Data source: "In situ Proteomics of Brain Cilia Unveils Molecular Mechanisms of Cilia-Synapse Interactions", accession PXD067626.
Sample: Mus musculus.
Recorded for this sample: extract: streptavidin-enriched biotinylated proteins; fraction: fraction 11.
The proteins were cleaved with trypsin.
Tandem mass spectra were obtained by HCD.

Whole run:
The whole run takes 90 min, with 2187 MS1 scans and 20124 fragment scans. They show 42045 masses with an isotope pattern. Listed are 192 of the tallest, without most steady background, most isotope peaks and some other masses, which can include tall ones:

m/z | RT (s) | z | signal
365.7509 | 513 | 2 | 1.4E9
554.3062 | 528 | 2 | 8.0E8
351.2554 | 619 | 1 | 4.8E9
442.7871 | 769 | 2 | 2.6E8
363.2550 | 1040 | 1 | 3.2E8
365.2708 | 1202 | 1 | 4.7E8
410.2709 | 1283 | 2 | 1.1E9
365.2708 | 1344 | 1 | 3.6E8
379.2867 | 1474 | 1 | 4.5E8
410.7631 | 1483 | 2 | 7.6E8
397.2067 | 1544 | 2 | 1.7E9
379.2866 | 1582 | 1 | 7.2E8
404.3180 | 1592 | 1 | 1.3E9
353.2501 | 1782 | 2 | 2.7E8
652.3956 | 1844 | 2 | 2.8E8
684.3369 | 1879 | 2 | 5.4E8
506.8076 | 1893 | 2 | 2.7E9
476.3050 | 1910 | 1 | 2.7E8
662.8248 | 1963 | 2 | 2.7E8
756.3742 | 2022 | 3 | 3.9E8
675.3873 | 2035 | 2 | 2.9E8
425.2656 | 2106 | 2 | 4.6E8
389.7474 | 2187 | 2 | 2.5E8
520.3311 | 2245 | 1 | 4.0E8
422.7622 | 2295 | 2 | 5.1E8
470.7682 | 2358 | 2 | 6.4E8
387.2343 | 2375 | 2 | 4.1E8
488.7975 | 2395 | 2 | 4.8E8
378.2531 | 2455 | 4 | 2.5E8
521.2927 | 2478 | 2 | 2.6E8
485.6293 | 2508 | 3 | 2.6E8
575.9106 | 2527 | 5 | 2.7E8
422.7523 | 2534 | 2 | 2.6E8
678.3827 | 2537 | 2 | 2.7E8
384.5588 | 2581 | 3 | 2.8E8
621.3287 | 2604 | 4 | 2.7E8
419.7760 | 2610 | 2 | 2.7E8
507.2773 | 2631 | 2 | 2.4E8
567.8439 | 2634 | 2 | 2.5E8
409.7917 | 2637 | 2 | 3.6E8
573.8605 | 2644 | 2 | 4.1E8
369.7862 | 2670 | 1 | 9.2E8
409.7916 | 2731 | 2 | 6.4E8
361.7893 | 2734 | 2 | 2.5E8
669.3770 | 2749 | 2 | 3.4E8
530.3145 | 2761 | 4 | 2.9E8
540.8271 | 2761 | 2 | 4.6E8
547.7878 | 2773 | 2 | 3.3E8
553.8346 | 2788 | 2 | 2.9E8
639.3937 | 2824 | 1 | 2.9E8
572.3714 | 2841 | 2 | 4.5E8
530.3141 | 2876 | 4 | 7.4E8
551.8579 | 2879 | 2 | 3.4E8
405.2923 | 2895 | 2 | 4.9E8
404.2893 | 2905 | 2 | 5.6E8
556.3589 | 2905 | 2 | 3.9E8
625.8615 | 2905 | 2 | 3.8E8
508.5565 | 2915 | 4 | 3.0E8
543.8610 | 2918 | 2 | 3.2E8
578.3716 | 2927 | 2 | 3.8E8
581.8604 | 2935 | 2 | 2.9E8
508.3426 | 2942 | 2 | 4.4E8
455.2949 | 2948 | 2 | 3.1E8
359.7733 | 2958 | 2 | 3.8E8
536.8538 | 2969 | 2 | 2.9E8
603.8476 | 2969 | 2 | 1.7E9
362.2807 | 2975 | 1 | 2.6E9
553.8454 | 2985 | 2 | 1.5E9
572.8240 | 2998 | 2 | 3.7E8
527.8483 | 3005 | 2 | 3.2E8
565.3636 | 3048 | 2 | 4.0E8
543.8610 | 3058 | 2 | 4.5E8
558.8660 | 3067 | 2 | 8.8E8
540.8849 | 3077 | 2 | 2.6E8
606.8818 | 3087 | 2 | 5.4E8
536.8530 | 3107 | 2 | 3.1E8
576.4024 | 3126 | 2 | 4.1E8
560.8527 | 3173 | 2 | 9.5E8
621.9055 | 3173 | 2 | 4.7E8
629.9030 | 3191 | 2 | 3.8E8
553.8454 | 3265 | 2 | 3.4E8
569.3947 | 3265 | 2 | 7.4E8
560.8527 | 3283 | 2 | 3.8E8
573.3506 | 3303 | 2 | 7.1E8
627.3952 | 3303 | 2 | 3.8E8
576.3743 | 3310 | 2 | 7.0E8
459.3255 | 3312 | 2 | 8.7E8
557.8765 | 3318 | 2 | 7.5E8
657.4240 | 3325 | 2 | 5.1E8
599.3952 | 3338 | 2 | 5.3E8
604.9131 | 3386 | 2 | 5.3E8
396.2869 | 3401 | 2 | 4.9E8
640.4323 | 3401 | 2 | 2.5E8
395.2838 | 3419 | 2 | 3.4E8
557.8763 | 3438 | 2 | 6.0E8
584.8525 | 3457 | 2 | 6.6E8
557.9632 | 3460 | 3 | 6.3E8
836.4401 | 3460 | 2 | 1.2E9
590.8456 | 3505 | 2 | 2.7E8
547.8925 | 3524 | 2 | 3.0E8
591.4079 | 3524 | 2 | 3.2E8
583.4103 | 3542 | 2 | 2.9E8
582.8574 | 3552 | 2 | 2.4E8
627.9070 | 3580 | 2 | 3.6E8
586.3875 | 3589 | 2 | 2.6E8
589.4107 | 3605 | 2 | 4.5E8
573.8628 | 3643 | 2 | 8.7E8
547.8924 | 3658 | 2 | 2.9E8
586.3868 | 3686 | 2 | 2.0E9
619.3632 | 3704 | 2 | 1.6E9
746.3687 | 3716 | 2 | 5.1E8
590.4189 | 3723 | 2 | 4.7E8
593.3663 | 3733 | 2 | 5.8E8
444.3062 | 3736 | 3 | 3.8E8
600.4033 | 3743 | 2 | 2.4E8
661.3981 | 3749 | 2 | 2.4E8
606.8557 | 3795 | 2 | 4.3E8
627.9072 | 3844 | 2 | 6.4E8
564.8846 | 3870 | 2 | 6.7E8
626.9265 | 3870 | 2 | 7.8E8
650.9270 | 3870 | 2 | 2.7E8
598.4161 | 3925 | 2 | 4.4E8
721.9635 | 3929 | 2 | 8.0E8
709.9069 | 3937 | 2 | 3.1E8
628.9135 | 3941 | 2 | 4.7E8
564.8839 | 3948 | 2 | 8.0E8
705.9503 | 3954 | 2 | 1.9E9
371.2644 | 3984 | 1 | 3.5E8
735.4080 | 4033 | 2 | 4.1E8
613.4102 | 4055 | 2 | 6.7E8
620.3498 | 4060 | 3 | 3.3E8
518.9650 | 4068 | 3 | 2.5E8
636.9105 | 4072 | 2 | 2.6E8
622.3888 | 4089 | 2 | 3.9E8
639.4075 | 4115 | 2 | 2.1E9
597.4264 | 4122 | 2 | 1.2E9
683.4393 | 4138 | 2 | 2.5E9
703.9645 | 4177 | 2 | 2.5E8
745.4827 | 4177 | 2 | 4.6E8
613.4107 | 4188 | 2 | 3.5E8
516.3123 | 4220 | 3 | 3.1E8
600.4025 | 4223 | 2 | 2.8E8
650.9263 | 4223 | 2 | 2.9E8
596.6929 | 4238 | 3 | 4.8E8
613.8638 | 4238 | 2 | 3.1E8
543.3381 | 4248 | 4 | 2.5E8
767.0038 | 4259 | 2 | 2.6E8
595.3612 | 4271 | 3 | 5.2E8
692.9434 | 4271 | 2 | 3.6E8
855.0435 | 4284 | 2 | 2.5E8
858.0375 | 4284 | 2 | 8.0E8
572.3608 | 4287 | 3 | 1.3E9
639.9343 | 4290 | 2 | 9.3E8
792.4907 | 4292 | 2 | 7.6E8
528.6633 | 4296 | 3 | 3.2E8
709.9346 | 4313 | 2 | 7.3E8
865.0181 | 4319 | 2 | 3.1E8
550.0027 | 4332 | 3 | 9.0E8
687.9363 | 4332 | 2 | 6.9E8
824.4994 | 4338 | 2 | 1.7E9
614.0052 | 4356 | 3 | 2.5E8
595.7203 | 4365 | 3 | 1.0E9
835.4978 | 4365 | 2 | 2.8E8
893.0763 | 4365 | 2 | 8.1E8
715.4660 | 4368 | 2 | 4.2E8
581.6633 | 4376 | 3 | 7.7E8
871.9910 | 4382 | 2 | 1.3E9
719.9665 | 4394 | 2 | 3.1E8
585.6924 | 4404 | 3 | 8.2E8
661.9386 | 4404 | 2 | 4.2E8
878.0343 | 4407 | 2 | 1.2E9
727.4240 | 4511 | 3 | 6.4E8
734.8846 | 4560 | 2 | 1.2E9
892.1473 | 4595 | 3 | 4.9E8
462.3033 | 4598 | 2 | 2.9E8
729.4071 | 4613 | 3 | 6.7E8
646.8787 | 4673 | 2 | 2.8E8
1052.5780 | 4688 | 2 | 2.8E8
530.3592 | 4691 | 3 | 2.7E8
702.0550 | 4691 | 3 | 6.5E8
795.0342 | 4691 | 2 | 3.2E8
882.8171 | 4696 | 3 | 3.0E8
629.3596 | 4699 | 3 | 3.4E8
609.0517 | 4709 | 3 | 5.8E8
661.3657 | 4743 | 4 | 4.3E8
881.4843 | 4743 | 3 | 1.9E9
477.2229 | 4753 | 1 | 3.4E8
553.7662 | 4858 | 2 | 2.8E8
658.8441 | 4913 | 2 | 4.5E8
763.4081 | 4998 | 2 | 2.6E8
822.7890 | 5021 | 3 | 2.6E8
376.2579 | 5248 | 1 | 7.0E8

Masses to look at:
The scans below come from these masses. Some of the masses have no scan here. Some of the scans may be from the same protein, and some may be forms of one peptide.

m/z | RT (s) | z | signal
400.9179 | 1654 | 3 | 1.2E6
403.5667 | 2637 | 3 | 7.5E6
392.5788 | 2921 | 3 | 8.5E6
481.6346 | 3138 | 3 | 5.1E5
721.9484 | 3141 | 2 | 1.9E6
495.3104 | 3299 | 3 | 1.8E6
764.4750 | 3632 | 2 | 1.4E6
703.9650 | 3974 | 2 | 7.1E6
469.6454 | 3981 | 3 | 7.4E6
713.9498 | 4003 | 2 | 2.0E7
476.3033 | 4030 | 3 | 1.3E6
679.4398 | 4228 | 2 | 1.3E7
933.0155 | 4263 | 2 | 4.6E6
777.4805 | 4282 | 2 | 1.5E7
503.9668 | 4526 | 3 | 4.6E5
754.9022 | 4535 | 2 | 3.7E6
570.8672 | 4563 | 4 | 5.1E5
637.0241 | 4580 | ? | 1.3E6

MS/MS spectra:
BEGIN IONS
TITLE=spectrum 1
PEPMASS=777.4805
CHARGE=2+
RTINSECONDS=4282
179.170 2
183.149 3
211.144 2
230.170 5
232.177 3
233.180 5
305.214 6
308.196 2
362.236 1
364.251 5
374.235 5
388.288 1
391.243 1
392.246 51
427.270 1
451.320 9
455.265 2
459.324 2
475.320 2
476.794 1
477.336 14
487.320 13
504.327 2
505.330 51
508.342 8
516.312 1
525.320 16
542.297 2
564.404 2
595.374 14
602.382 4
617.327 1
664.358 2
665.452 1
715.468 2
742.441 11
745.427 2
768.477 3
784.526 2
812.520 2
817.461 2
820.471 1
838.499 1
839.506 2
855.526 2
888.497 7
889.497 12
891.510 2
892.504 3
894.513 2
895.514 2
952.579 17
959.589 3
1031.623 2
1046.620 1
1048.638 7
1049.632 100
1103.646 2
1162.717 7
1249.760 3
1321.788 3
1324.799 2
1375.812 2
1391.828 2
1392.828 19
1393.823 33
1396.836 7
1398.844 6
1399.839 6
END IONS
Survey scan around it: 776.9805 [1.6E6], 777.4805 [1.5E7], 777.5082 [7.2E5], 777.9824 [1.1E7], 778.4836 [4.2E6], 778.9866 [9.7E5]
Peptide call: [TMTpro]-SIPPLFSGK[TMTpro]
Assignment confidence: 0.99
Source protein: Sacsin (Sacs, Q9JLC8)
Annotated peaks: 451.320: y1+ | 508.342: y2+ | 595.374: y3+ | 742.441: y4+ | 855.526: y5+ | 952.579: y6+ | 476.794: y6++ | 1049.632: y7+ | 525.320: y7++ | 1162.717: y8+ | 392.246: b1+ | 505.330: b2+ | 602.382: b3+ | 812.520: b5+ | 959.589: b6+ | 1046.620: b7+ | 1103.646: b8+ | 838.499: y5-NH3+ | 1031.623: y7-H2O+ | 516.312: y7-H2O++ | 487.320: b2-H2O+ | 364.251: a1+ | 477.336: a2+ | 784.526: a5+ | 768.477: precursor-H2O++ | 183.149: internal-IP-CO | 211.144: internal-IP | 308.196: internal-IPP | 455.265: internal-PPLF | 542.297: internal-PPLFS | 305.214: whole tag

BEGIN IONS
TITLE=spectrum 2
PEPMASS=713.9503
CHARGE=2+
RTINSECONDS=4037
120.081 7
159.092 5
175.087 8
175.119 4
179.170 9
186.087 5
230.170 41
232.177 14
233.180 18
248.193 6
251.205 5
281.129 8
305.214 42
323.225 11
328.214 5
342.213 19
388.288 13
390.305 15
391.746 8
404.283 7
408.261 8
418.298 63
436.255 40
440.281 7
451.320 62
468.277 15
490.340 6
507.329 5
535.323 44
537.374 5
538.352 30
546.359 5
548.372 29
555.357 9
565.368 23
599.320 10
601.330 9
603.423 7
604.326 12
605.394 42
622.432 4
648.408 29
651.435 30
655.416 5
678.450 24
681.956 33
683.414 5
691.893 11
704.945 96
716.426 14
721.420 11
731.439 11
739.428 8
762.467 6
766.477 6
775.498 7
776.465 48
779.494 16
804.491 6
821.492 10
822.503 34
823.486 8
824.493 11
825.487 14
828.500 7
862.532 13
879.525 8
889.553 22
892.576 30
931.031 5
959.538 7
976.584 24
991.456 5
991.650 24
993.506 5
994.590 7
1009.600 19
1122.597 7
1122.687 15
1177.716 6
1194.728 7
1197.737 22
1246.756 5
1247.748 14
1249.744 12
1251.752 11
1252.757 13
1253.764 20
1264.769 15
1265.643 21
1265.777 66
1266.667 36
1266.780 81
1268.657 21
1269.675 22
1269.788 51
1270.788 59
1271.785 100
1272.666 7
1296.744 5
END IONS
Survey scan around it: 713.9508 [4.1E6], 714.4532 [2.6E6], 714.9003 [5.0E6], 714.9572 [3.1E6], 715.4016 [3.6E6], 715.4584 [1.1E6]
Peptide call: [TMTpro]-MVLQLSK[TMTpro]
Assignment confidence: 0.99
Source protein: CCR4-NOT transcription complex subunit 9 (Cnot9, Q9JKY0)
Annotated peaks: 451.320: y1+ | 538.352: y2+ | 651.435: y3+ | 779.494: y4+ | 892.576: y5+ | 991.650: y6+ | 436.255: b1+ | 535.323: b2+ | 648.408: b3+ | 776.465: b4+ | 889.553: b5+ | 976.584: b6+ | 762.467: y4-NH3+ | 408.261: a1+ | 507.329: a2+ | 704.945: precursor-H2O++ | 305.214: whole tag

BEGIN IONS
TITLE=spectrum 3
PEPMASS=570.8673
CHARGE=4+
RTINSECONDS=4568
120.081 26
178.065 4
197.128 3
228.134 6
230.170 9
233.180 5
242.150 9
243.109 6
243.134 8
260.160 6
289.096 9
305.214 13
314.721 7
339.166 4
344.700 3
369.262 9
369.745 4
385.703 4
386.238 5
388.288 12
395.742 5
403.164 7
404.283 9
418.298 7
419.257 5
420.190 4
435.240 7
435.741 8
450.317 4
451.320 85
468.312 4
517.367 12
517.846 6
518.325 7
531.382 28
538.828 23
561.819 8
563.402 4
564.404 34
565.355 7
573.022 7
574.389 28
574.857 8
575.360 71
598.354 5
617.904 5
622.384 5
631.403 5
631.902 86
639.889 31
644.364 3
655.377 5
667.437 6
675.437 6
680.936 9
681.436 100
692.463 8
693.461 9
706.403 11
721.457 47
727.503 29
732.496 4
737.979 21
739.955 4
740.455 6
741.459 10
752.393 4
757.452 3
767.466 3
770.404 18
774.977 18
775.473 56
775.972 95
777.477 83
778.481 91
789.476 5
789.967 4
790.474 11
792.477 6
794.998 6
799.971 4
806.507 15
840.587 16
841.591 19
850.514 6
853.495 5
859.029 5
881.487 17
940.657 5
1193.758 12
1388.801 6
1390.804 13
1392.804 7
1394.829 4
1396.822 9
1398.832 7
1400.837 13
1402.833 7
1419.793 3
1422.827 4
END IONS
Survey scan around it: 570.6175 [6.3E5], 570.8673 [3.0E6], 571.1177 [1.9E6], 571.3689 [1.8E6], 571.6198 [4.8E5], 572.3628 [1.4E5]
Peptide call: [TMTpro]-K[TMTpro]PTVDLVINQLK[TMTpro]
Assignment confidence: 0.99
Source protein: Sacsin (Sacs, Q9JLC8)
Annotated peaks: 451.320: y1+ | 564.404: y2+ | 692.463: y3+ | 806.507: y4+ | 369.262: b1++ | 468.312: b3++ | 517.846: b4++ | 575.360: b5++ | 631.902: b6++ | 681.436: b7++ | 737.979: b8++ | 794.998: b9++ | 859.029: b10++ | 675.437: y3-NH3+ | 789.476: y4-NH3+ | 850.514: b10-NH3++ | 305.214: whole tag

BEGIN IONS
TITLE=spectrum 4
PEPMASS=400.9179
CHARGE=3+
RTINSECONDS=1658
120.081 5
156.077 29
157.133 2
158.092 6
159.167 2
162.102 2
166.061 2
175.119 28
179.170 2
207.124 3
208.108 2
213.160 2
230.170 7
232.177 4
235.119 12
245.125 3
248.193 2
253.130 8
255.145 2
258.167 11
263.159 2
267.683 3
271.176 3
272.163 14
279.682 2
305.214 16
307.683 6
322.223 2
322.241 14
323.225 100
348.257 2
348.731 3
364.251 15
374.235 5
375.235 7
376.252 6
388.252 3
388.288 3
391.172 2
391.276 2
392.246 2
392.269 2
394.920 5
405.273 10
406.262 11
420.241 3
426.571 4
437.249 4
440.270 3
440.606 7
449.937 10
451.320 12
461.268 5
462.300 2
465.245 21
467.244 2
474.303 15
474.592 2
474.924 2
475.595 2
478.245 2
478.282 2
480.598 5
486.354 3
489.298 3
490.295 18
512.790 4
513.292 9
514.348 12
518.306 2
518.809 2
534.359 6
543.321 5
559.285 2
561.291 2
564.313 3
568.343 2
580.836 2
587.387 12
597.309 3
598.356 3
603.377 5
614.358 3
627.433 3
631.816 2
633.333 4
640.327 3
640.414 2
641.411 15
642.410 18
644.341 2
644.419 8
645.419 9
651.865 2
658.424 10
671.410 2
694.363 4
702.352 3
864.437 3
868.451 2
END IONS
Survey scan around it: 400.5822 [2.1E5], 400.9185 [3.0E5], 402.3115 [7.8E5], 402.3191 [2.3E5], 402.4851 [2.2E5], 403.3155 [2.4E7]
Peptide call: [TMTpro]-THAIVISR
Assignment confidence: 0.98
Source protein: Secernin-1 (Scrn1, Q9CZC8)
Annotated peaks: 175.119: y1+ | 375.235: y3+ | 474.303: y4+ | 587.387: y5+ | 658.424: y6+ | 406.262: b1+ | 543.321: b2+ | 272.163: b2++ | 614.358: b3+ | 307.683: b3++ | 158.092: y1-NH3+ | 245.125: y2-NH3+ | 640.414: y6-H2O+ | 263.159: b2-H2O++ | 305.214: whole tag

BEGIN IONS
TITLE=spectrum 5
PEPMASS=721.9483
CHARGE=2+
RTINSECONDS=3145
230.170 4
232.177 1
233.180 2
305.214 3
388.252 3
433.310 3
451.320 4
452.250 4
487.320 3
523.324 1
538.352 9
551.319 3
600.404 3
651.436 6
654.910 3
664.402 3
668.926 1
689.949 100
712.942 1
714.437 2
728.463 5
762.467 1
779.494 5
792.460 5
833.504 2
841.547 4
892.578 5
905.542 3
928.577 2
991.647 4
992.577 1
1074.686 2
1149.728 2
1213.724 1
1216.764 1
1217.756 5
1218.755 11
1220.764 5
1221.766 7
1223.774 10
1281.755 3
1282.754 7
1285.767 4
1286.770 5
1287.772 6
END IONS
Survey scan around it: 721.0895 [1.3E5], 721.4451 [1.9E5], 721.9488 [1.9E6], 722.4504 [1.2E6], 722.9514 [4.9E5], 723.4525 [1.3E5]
Relative to scan 2, the neutral mass is about 16.00 Da heavier. Shared peaks include that scan's y1+, y2+, y3+, y4+, y5+ and y6+. Moved by the same mass: scan 2's b1+ to 452.250, b2+ to 551.319, b3+ to 664.402, b4+ to 792.460, b5+ to 905.542.
Peptide call: [TMTpro]-M[Oxidation]VLQLSK[TMTpro]
Assignment confidence: 0.99
Source protein: CCR4-NOT transcription complex subunit 9 (Cnot9, Q9JKY0)
Annotated peaks: 451.320: y1+ | 538.352: y2+ | 651.436: y3+ | 779.494: y4+ | 892.578: y5+ | 991.647: y6+ | 452.250: b1+ | 551.319: b2+ | 664.402: b3+ | 792.460: b4+ | 905.542: b5+ | 992.577: b6+ | 433.310: y1-H2O+ | 762.467: y4-NH3+ | 487.320: y6-H2O++ | 600.404: b3-CH4SO+ | 728.463: b4-CH4SO+ | 841.547: b5-CH4SO+ | 928.577: b6-CH4SO+ | 523.324: a2+ | 689.949: precursor-CH4SO++ | 712.942: precursor-H2O++ | 305.214: whole tag

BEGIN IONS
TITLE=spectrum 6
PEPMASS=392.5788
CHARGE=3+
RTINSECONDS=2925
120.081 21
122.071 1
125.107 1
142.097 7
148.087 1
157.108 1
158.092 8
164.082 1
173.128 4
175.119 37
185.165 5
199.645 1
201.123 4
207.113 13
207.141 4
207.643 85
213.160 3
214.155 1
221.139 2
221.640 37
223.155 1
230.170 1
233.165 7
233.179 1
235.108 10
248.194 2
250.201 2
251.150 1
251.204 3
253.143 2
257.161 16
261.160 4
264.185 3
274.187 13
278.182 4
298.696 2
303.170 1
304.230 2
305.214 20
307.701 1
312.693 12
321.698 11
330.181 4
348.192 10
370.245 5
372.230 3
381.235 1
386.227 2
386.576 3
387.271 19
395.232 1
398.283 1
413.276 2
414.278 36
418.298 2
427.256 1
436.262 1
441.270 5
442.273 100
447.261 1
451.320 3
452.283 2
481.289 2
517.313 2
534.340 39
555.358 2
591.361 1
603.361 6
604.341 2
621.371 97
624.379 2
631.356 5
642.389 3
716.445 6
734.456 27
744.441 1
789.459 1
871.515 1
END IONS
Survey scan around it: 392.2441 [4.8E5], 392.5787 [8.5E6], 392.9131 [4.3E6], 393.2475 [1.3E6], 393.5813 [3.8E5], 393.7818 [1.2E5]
Peptide call: [TMTpro]-HLSFIVR
Assignment confidence: 0.99
Source protein: Ubiquitin carboxyl-terminal hydrolase 9X (Usp9x, P70398)
Annotated peaks: 175.119: y1+ | 274.187: y2+ | 387.271: y3+ | 534.340: y4+ | 621.371: y5+ | 734.456: y6+ | 442.273: b1+ | 221.640: b1++ | 555.358: b2+ | 278.182: b2++ | 642.389: b3+ | 321.698: b3++ | 789.459: b4+ | 395.232: b4++ | 157.108: y1-H2O+ | 158.092: y1-NH3+ | 257.161: y2-NH3+ | 370.245: y3-NH3+ | 517.313: y4-NH3+ | 603.361: y5-H2O+ | 604.341: y5-NH3+ | 716.445: y6-H2O+ | 624.379: b3-H2O+ | 312.693: b3-H2O++ | 386.227: b4-H2O++ | 414.278: a1+ | 386.576: precursor-H2O+++ | 173.128: internal-LS-CO | 185.165: internal-IV-CO | 201.123: internal-LS | 207.113: internal-SF-CO | 213.160: internal-IV | 233.165: internal-FI-CO | 235.108: internal-SF | 261.160: internal-FI | 330.181: internal-LSF-H2O | 348.192: internal-LSF | 447.261: internal-SFIV | 120.081: imm(F) | 305.214: whole tag

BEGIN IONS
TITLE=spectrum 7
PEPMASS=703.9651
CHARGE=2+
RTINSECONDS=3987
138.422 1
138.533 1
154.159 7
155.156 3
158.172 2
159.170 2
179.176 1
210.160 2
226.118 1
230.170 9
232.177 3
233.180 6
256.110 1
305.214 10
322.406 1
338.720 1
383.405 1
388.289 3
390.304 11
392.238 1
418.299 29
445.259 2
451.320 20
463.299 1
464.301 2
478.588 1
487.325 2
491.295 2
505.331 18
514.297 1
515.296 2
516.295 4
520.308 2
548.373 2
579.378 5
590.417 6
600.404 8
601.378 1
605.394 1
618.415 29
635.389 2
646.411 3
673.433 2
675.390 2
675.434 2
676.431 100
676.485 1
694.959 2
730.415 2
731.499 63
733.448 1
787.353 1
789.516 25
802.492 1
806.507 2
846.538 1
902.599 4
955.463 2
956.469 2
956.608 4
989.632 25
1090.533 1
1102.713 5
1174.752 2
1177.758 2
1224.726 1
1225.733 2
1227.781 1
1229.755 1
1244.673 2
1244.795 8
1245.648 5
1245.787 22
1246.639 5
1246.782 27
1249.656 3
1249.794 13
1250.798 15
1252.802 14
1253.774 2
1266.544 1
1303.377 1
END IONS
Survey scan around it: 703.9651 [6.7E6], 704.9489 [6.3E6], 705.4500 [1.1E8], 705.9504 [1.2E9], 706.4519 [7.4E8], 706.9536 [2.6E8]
Peptide call: [TMTpro]-ISILPQK[TMTpro]
Assignment confidence: 0.99
Source protein: Rap guanine nucleotide exchange factor 2 (Rapgef2, Q8CHG7)
Annotated peaks: 451.320: y1+ | 579.378: y2+ | 676.431: y3+ | 789.516: y4+ | 902.599: y5+ | 989.632: y6+ | 418.299: b1+ | 505.331: b2+ | 618.415: b3+ | 731.499: b4+ | 956.608: b6+ | 487.325: b2-H2O+ | 600.404: b3-H2O+ | 390.304: a1+ | 590.417: a3+ | 694.959: precursor-H2O++ | 226.118: internal-PQ | 305.214: whole tag

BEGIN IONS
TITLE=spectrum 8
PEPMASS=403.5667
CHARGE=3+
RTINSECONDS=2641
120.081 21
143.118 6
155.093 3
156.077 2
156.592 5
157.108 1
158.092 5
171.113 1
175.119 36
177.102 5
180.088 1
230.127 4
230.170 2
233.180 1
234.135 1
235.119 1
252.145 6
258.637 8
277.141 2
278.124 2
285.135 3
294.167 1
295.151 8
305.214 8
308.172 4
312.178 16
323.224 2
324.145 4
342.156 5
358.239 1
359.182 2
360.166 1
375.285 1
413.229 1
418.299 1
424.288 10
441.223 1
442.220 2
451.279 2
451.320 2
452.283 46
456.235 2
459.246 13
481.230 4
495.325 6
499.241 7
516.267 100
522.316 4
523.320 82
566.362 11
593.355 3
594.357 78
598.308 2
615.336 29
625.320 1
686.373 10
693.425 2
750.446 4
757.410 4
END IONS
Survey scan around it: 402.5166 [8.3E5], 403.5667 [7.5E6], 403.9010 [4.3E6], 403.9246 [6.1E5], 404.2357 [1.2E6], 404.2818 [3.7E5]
Peptide call: [TMTpro]-FAAVGFHR
Assignment confidence: 0.99
Source protein: Estradiol 17-beta-dehydrogenase 11 (Hsd17b11, Q9EQ06) (or a close relative)
Annotated peaks: 175.119: y1+ | 312.178: y2+ | 156.592: y2++ | 459.246: y3+ | 230.127: y3++ | 516.267: y4+ | 258.637: y4++ | 615.336: y5+ | 308.172: y5++ | 686.373: y6+ | 757.410: y7+ | 452.283: b1+ | 523.320: b2+ | 594.357: b3+ | 693.425: b4+ | 750.446: b5+ | 157.108: y1-H2O+ | 158.092: y1-NH3+ | 294.167: y2-H2O+ | 295.151: y2-NH3+ | 442.220: y3-NH3+ | 499.241: y4-NH3+ | 598.308: y5-NH3+ | 424.288: a1+ | 495.325: a2+ | 566.362: a3+ | 143.118: internal-AV-CO | 171.113: internal-AV | 285.135: internal-FH | 342.156: internal-GFH | 441.223: internal-VGFH | 120.081: imm(F) | 305.214: whole tag

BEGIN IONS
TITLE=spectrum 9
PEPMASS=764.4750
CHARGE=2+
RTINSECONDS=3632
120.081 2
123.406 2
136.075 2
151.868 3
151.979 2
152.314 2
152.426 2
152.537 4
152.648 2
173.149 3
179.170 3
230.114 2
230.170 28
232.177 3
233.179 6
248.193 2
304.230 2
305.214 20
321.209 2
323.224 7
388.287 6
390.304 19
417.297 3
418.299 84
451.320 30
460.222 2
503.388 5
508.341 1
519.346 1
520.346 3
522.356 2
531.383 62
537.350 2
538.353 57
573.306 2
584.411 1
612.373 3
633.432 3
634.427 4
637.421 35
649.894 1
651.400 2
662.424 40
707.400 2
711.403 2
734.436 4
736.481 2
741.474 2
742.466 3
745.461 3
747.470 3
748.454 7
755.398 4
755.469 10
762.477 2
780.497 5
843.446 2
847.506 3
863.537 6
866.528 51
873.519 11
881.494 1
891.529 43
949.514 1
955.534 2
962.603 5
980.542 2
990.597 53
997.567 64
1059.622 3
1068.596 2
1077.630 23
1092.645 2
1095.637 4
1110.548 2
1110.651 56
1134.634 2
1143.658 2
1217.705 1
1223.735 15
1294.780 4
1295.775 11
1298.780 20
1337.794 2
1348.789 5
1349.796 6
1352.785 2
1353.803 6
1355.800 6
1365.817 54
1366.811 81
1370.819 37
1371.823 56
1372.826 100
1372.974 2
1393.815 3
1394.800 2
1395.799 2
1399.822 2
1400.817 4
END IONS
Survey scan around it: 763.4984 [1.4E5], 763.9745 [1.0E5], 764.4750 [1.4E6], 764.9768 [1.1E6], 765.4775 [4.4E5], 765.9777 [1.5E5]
Peptide call: [TMTpro]-LIMTQVSK[TMTpro]
Assignment confidence: 0.95
Source protein: Glypican-3 (Gpc3, Q8CFZ4)
Annotated peaks: 451.320: y1+ | 538.353: y2+ | 637.421: y3+ | 866.528: y5+ | 997.567: y6+ | 1110.651: y7+ | 418.299: b1+ | 531.383: b2+ | 662.424: b3+ | 891.529: b5+ | 990.597: b6+ | 1077.630: b7+ | 520.346: y2-H2O+ | 747.470: y4-H2O+ | 748.454: y4-NH3+ | 980.542: y6-NH3+ | 1092.645: y7-H2O+ | 745.461: b4-H2O+ | 873.519: b5-H2O+ | 1059.622: b7-H2O+ | 390.304: a1+ | 503.388: a2+ | 634.427: a3+ | 863.537: a5+ | 962.603: a6+ | 755.469: precursor-H2O++ | 230.114: internal-TQ | 460.222: internal-MTQV | 305.214: whole tag

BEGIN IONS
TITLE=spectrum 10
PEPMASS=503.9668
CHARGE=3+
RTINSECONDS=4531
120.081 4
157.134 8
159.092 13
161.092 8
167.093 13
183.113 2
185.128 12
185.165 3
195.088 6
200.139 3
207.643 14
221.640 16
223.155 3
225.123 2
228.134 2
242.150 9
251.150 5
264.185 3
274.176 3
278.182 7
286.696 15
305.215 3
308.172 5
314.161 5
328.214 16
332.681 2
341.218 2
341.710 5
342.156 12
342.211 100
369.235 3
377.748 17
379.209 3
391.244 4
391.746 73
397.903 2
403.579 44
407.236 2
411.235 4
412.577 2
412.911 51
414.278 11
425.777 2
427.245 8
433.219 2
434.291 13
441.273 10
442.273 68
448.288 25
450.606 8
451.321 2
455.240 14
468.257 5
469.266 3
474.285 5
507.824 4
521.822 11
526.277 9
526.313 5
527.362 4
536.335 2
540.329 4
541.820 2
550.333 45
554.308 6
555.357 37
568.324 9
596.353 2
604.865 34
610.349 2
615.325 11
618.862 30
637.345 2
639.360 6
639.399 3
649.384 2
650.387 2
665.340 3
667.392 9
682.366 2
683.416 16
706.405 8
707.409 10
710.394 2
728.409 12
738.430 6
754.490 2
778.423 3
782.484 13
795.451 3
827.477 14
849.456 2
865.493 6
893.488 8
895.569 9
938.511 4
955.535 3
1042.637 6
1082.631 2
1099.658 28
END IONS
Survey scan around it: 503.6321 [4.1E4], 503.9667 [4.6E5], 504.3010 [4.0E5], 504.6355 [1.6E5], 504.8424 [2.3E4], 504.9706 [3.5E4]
Peptide call: [TMTpro]-HLQVIFGHLAA
Assignment confidence: 0.99
Source protein: Ubiquitin carboxyl-terminal hydrolase 9X (Usp9x, P70398)
Annotated peaks: 161.092: y2+ | 274.176: y3+ | 411.235: y4+ | 468.257: y5+ | 615.325: y6+ | 728.409: y7+ | 827.477: y8+ | 955.535: y9+ | 442.273: b1+ | 221.640: b1++ | 555.357: b2+ | 278.182: b2++ | 683.416: b3+ | 342.211: b3++ | 782.484: b4+ | 391.746: b4++ | 895.569: b5+ | 448.288: b5++ | 1042.637: b6+ | 521.822: b6++ | 1099.658: b7+ | 550.333: b7++ | 618.862: b8++ | 938.511: y9-NH3+ | 1082.631: b7-NH3+ | 541.820: b7-NH3++ | 610.349: b8-NH3++ | 414.278: a1+ | 527.362: a2+ | 754.490: a4+ | 157.134: internal-LA-CO | 167.093: internal-GH-CO | 185.128: internal-LA | 195.088: internal-GH | 200.139: internal-QV-CO | 223.155: internal-HL-CO | 228.134: internal-QV | 242.150: internal-LQ | 251.150: internal-HL | 308.172: internal-GHL | 341.218: internal-LQV | 342.156: internal-FGH | 379.209: internal-GHLA | 455.240: internal-IFGH | 120.081: imm(F) | 305.215: whole tag

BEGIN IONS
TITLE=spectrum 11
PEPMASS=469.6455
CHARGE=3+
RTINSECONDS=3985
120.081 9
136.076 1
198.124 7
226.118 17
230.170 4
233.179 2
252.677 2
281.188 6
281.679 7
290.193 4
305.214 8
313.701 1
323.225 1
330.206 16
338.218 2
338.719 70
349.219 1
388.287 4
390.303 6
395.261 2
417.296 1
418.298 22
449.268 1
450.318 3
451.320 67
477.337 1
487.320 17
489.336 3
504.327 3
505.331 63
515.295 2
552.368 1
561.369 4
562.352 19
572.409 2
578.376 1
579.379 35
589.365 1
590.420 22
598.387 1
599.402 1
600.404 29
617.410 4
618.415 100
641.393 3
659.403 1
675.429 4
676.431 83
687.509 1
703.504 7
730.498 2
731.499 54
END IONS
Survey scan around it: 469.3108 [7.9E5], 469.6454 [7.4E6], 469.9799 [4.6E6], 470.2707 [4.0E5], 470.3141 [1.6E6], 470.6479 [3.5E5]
The same neutral mass as scan 7, at another charge and at about the same time. The peaks in common include scan 7's b1+, b2+, b3+, b4+, y1+, y2+ and y3+.
Peptide call: [TMTpro]-ISILPQK[TMTpro]
Assignment confidence: 0.95
Source protein: Rap guanine nucleotide exchange factor 2 (Rapgef2, Q8CHG7)
Annotated peaks: 451.320: y1+ | 579.379: y2+ | 290.193: y2++ | 676.431: y3+ | 338.719: y3++ | 395.261: y4++ | 418.298: b1+ | 505.331: b2+ | 618.415: b3+ | 731.499: b4+ | 561.369: y2-H2O+ | 562.352: y2-NH3+ | 281.679: y2-NH3++ | 659.403: y3-NH3+ | 330.206: y3-NH3++ | 487.320: b2-H2O+ | 600.404: b3-H2O+ | 390.303: a1+ | 477.337: a2+ | 590.420: a3+ | 703.504: a4+ | 198.124: internal-PQ-CO | 226.118: internal-PQ | 305.214: whole tag

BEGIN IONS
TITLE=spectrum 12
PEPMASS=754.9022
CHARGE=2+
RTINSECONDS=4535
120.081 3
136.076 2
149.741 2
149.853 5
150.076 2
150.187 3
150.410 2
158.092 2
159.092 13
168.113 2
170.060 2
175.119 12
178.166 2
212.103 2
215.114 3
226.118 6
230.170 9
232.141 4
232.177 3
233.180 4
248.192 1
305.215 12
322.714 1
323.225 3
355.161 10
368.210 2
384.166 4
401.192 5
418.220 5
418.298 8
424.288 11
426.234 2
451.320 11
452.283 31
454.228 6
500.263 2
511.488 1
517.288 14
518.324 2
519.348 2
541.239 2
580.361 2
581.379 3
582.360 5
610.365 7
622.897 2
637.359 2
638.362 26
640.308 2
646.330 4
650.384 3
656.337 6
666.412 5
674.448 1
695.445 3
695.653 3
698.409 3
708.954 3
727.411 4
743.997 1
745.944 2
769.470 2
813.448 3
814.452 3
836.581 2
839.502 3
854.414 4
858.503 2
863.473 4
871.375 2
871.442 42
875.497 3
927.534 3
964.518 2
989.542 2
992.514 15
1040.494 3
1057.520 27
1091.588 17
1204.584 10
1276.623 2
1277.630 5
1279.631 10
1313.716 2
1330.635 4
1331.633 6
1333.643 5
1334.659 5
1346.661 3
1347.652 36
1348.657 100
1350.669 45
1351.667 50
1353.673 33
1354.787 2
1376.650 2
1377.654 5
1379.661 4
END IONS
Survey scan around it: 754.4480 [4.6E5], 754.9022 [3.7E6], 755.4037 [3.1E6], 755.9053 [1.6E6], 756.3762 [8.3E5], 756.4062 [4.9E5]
Peptide call: [TMTpro]-FWPQEVWGR
Assignment confidence: 0.99
Source protein: Squalene synthase (Fdft1, P53798)
Annotated peaks: 175.119: y1+ | 232.141: y2+ | 418.220: y3+ | 517.288: y4+ | 646.330: y5+ | 871.442: y7+ | 1057.520: y8+ | 452.283: b1+ | 638.362: b2+ | 863.473: b4+ | 992.514: b5+ | 1091.588: b6+ | 158.092: y1-NH3+ | 215.114: y2-NH3+ | 401.192: y3-NH3+ | 500.263: y4-NH3+ | 854.414: y7-NH3+ | 1040.494: y8-NH3+ | 424.288: a1+ | 610.365: a2+ | 964.518: a5+ | 355.161: internal-PQE | 454.228: internal-PQEV | 541.239: internal-WPQE | 640.308: internal-PQEVW | 120.081: imm(F) | 159.092: imm(W) | 305.215: whole tag

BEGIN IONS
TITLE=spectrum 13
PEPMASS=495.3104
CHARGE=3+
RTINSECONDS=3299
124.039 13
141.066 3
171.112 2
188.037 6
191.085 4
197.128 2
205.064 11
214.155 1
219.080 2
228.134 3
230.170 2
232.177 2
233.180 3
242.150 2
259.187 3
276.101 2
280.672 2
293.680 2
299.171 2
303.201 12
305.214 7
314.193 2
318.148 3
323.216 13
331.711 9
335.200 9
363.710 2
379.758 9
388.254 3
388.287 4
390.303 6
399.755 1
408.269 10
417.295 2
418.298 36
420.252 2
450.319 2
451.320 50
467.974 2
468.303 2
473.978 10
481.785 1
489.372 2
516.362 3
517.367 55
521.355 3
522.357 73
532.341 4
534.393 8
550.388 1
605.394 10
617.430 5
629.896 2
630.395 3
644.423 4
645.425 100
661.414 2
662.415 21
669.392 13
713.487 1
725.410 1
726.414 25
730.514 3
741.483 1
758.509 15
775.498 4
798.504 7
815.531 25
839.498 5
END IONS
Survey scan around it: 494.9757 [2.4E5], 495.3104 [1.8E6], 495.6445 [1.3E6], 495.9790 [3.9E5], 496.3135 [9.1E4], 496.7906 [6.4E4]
Peptide call: [TMTpro]-LVQLGM[Oxidation]AK[TMTpro]
Assignment confidence: 0.99
Source protein: Sacsin (Sacs, Q9JLC8)
Annotated peaks: 451.320: y1+ | 522.357: y2+ | 669.392: y3+ | 335.200: y3++ | 726.414: y4+ | 363.710: y4++ | 839.498: y5+ | 420.252: y5++ | 418.298: b1+ | 517.367: b2+ | 645.425: b3+ | 758.509: b4+ | 815.531: b5+ | 605.394: y3-CH4SO+ | 303.201: y3-CH4SO++ | 662.415: y4-CH4SO+ | 331.711: y4-CH4SO++ | 775.498: y5-CH4SO+ | 388.254: y5-CH4SO++ | 741.483: b4-NH3+ | 798.504: b5-NH3+ | 390.303: a1+ | 489.372: a2+ | 617.430: a3+ | 730.514: a4+ | 473.978: precursor-CH4SO+++ | 171.112: internal-LG | 191.085: internal-M[Oxidation]A-CO | 205.064: internal-GM[Oxidation] | 214.155: internal-QL-CO | 219.080: internal-M[Oxidation]A | 228.134: internal-VQ | 242.150: internal-QL | 276.101: internal-GM[Oxidation]A | 299.171: internal-QLG | 318.148: internal-LGM[Oxidation] | 305.214: whole tag

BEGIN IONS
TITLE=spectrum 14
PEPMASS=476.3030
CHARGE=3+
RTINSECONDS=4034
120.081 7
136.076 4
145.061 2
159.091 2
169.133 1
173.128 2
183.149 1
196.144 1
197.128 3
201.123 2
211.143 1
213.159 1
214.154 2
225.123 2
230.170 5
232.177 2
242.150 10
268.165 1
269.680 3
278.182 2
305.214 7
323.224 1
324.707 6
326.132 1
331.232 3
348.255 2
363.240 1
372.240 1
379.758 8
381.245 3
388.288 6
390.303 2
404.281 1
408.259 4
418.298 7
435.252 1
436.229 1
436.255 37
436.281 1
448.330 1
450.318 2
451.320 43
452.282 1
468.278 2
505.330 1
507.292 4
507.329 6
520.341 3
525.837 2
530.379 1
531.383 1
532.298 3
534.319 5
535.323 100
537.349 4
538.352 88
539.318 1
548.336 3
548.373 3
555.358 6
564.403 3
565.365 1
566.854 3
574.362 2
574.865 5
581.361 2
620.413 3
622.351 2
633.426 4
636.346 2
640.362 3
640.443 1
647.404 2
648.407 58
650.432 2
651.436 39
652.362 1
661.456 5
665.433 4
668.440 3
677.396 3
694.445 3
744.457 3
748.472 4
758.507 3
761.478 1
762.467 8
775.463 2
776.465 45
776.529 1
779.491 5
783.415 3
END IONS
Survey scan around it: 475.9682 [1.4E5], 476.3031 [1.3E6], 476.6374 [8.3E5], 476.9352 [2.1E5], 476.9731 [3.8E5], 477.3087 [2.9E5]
Same neutral mass as scan 2, at another charge and at about the same time. Shared peaks include scan 2's b1+, b2+, b3+, b4+, y1+, y2+, y3+ and y4+.
Peptide call: [TMTpro]-MVLQLSK[TMTpro]
Assignment confidence: 0.98
Source protein: CCR4-NOT transcription complex subunit 9 (Cnot9, Q9JKY0)
Annotated peaks: 451.320: y1+ | 538.352: y2+ | 269.680: y2++ | 651.436: y3+ | 779.491: y4+ | 436.255: b1+ | 535.323: b2+ | 648.407: b3+ | 776.465: b4+ | 520.341: y2-H2O+ | 633.426: y3-H2O+ | 761.478: y4-H2O+ | 762.467: y4-NH3+ | 381.245: y4-H2O++ | 408.259: a1+ | 507.329: a2+ | 620.413: a3+ | 748.472: a4+ | 173.128: internal-LS-CO | 201.123: internal-LS | 213.159: internal-VL | 214.154: internal-LQ-CO | 242.150: internal-LQ | 305.214: whole tag

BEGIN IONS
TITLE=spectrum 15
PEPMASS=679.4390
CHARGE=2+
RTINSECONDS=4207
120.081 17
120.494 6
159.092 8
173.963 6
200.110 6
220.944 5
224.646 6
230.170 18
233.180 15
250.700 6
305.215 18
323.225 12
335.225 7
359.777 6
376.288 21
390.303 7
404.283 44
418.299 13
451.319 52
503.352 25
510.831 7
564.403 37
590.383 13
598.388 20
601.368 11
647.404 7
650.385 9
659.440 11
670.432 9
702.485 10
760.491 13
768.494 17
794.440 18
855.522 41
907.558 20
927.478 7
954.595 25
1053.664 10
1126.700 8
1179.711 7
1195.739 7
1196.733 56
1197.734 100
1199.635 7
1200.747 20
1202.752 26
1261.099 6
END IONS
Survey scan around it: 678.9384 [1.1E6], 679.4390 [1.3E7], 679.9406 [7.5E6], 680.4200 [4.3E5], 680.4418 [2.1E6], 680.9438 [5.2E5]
Peptide call: [TMTpro]-VVSGLFK[TMTpro]
Assignment confidence: 0.99
Source protein: Sacsin (Sacs, Q9JLC8)
Annotated peaks: 451.319: y1+ | 598.388: y2+ | 768.494: y4+ | 855.522: y5+ | 954.595: y6+ | 404.283: b1+ | 503.352: b2+ | 590.383: b3+ | 647.404: b4+ | 760.491: b5+ | 907.558: b6+ | 376.288: a1+ | 670.432: precursor-H2O++ | 120.081: imm(F) | 305.215: whole tag

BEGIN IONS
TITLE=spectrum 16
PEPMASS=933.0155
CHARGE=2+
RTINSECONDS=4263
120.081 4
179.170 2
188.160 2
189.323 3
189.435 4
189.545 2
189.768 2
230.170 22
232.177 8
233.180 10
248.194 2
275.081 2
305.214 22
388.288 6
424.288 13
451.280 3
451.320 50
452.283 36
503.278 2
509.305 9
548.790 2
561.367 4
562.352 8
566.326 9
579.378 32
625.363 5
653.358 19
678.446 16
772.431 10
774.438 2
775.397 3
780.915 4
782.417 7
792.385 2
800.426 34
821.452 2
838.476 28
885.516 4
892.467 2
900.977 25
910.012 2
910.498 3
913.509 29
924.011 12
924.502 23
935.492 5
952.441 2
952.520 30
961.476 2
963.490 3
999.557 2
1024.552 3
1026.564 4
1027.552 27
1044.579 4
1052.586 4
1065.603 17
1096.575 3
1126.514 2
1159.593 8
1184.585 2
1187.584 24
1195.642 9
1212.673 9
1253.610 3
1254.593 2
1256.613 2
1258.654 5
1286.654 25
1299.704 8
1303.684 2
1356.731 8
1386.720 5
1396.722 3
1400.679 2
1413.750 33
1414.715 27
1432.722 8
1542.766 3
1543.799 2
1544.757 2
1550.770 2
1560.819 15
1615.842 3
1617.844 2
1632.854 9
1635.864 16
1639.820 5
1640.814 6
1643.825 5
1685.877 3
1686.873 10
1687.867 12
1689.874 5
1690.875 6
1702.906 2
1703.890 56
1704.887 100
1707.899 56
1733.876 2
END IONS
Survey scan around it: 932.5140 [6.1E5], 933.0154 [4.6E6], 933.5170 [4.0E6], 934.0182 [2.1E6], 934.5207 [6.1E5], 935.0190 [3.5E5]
Peptide call: [TMTpro]-FGGSFLNC[Carbamidomethyl]VQK[TMTpro]
Assignment confidence: 0.99
Source protein: Queuosine 5'-phosphate N-glycosylase/hydrolase (QNG1, G3X8U3)
Annotated peaks: 451.320: y1+ | 579.378: y2+ | 678.446: y3+ | 838.476: y4+ | 952.520: y5+ | 1065.603: y6+ | 1212.673: y7+ | 1299.704: y8+ | 1356.731: y9+ | 1413.750: y10+ | 452.283: b1+ | 509.305: b2+ | 566.326: b3+ | 653.358: b4+ | 800.426: b5+ | 913.509: b6+ | 1027.552: b7+ | 1187.584: b8+ | 1286.654: b9+ | 1414.715: b10+ | 561.367: y2-H2O+ | 562.352: y2-NH3+ | 821.452: y4-NH3+ | 935.492: y5-NH3+ | 1195.642: y7-NH3+ | 782.417: b5-H2O+ | 424.288: a1+ | 625.363: a4+ | 772.431: a5+ | 885.516: a6+ | 999.557: a7+ | 1159.593: a8+ | 1258.654: a9+ | 1386.720: a10+ | 924.011: precursor-H2O++ | 924.502: precursor-NH3++ | 275.081: internal-NC[Carbamidomethyl] | 120.081: imm(F) | 305.214: whole tag

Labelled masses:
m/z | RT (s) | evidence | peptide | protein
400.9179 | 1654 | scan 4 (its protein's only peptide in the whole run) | [TMTpro]-THAIVISR | Scrn1 (rests on one peptide)
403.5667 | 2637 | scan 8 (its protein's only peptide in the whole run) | [TMTpro]-FAAVGFHR | Hsd17b11 (or a close relative) (rests on one peptide)
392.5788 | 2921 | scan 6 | [TMTpro]-HLSFIVR | Usp9x
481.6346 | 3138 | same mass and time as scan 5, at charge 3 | [TMTpro]-M[Oxidation]VLQLSK[TMTpro] | Cnot9
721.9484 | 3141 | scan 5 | [TMTpro]-M[Oxidation]VLQLSK[TMTpro] | Cnot9
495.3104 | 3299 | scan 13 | [TMTpro]-LVQLGM[Oxidation]AK[TMTpro] | Sacs
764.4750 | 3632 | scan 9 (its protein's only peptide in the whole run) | [TMTpro]-LIMTQVSK[TMTpro] | Gpc3 (rests on one peptide)
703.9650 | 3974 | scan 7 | [TMTpro]-ISILPQK[TMTpro] | Rapgef2
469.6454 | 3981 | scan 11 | [TMTpro]-ISILPQK[TMTpro] | Rapgef2
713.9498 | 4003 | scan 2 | [TMTpro]-MVLQLSK[TMTpro] | Cnot9
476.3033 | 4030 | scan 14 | [TMTpro]-MVLQLSK[TMTpro] | Cnot9
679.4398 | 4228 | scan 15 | [TMTpro]-VVSGLFK[TMTpro] | Sacs
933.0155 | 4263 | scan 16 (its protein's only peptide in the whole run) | [TMTpro]-FGGSFLNC[Carbamidomethyl]VQK[TMTpro] | QNG1 (rests on one peptide)
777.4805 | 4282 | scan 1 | [TMTpro]-SIPPLFSGK[TMTpro] | Sacs
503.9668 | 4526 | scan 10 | [TMTpro]-HLQVIFGHLAA | Usp9x
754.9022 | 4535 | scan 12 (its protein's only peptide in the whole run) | [TMTpro]-FWPQEVWGR | Fdft1 (rests on one peptide)
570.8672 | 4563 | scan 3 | [TMTpro]-K[TMTpro]PTVDLVINQLK[TMTpro] | Sacs
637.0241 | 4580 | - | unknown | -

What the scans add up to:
- Scans 1, 3, 13 and 15: 4 peptides of Sacsin (Sacs, Q9JLC8). These scans cover residues 2150-2157, 2289-2300, 3882-3888 and 4277-4285 of its 4582 residues.
- Scans 6 and 10: 2 peptides of Ubiquitin carboxyl-terminal hydrolase 9X (Usp9x, P70398). These scans cover residues 885-891 and 1646-1656 of its 2559 residues.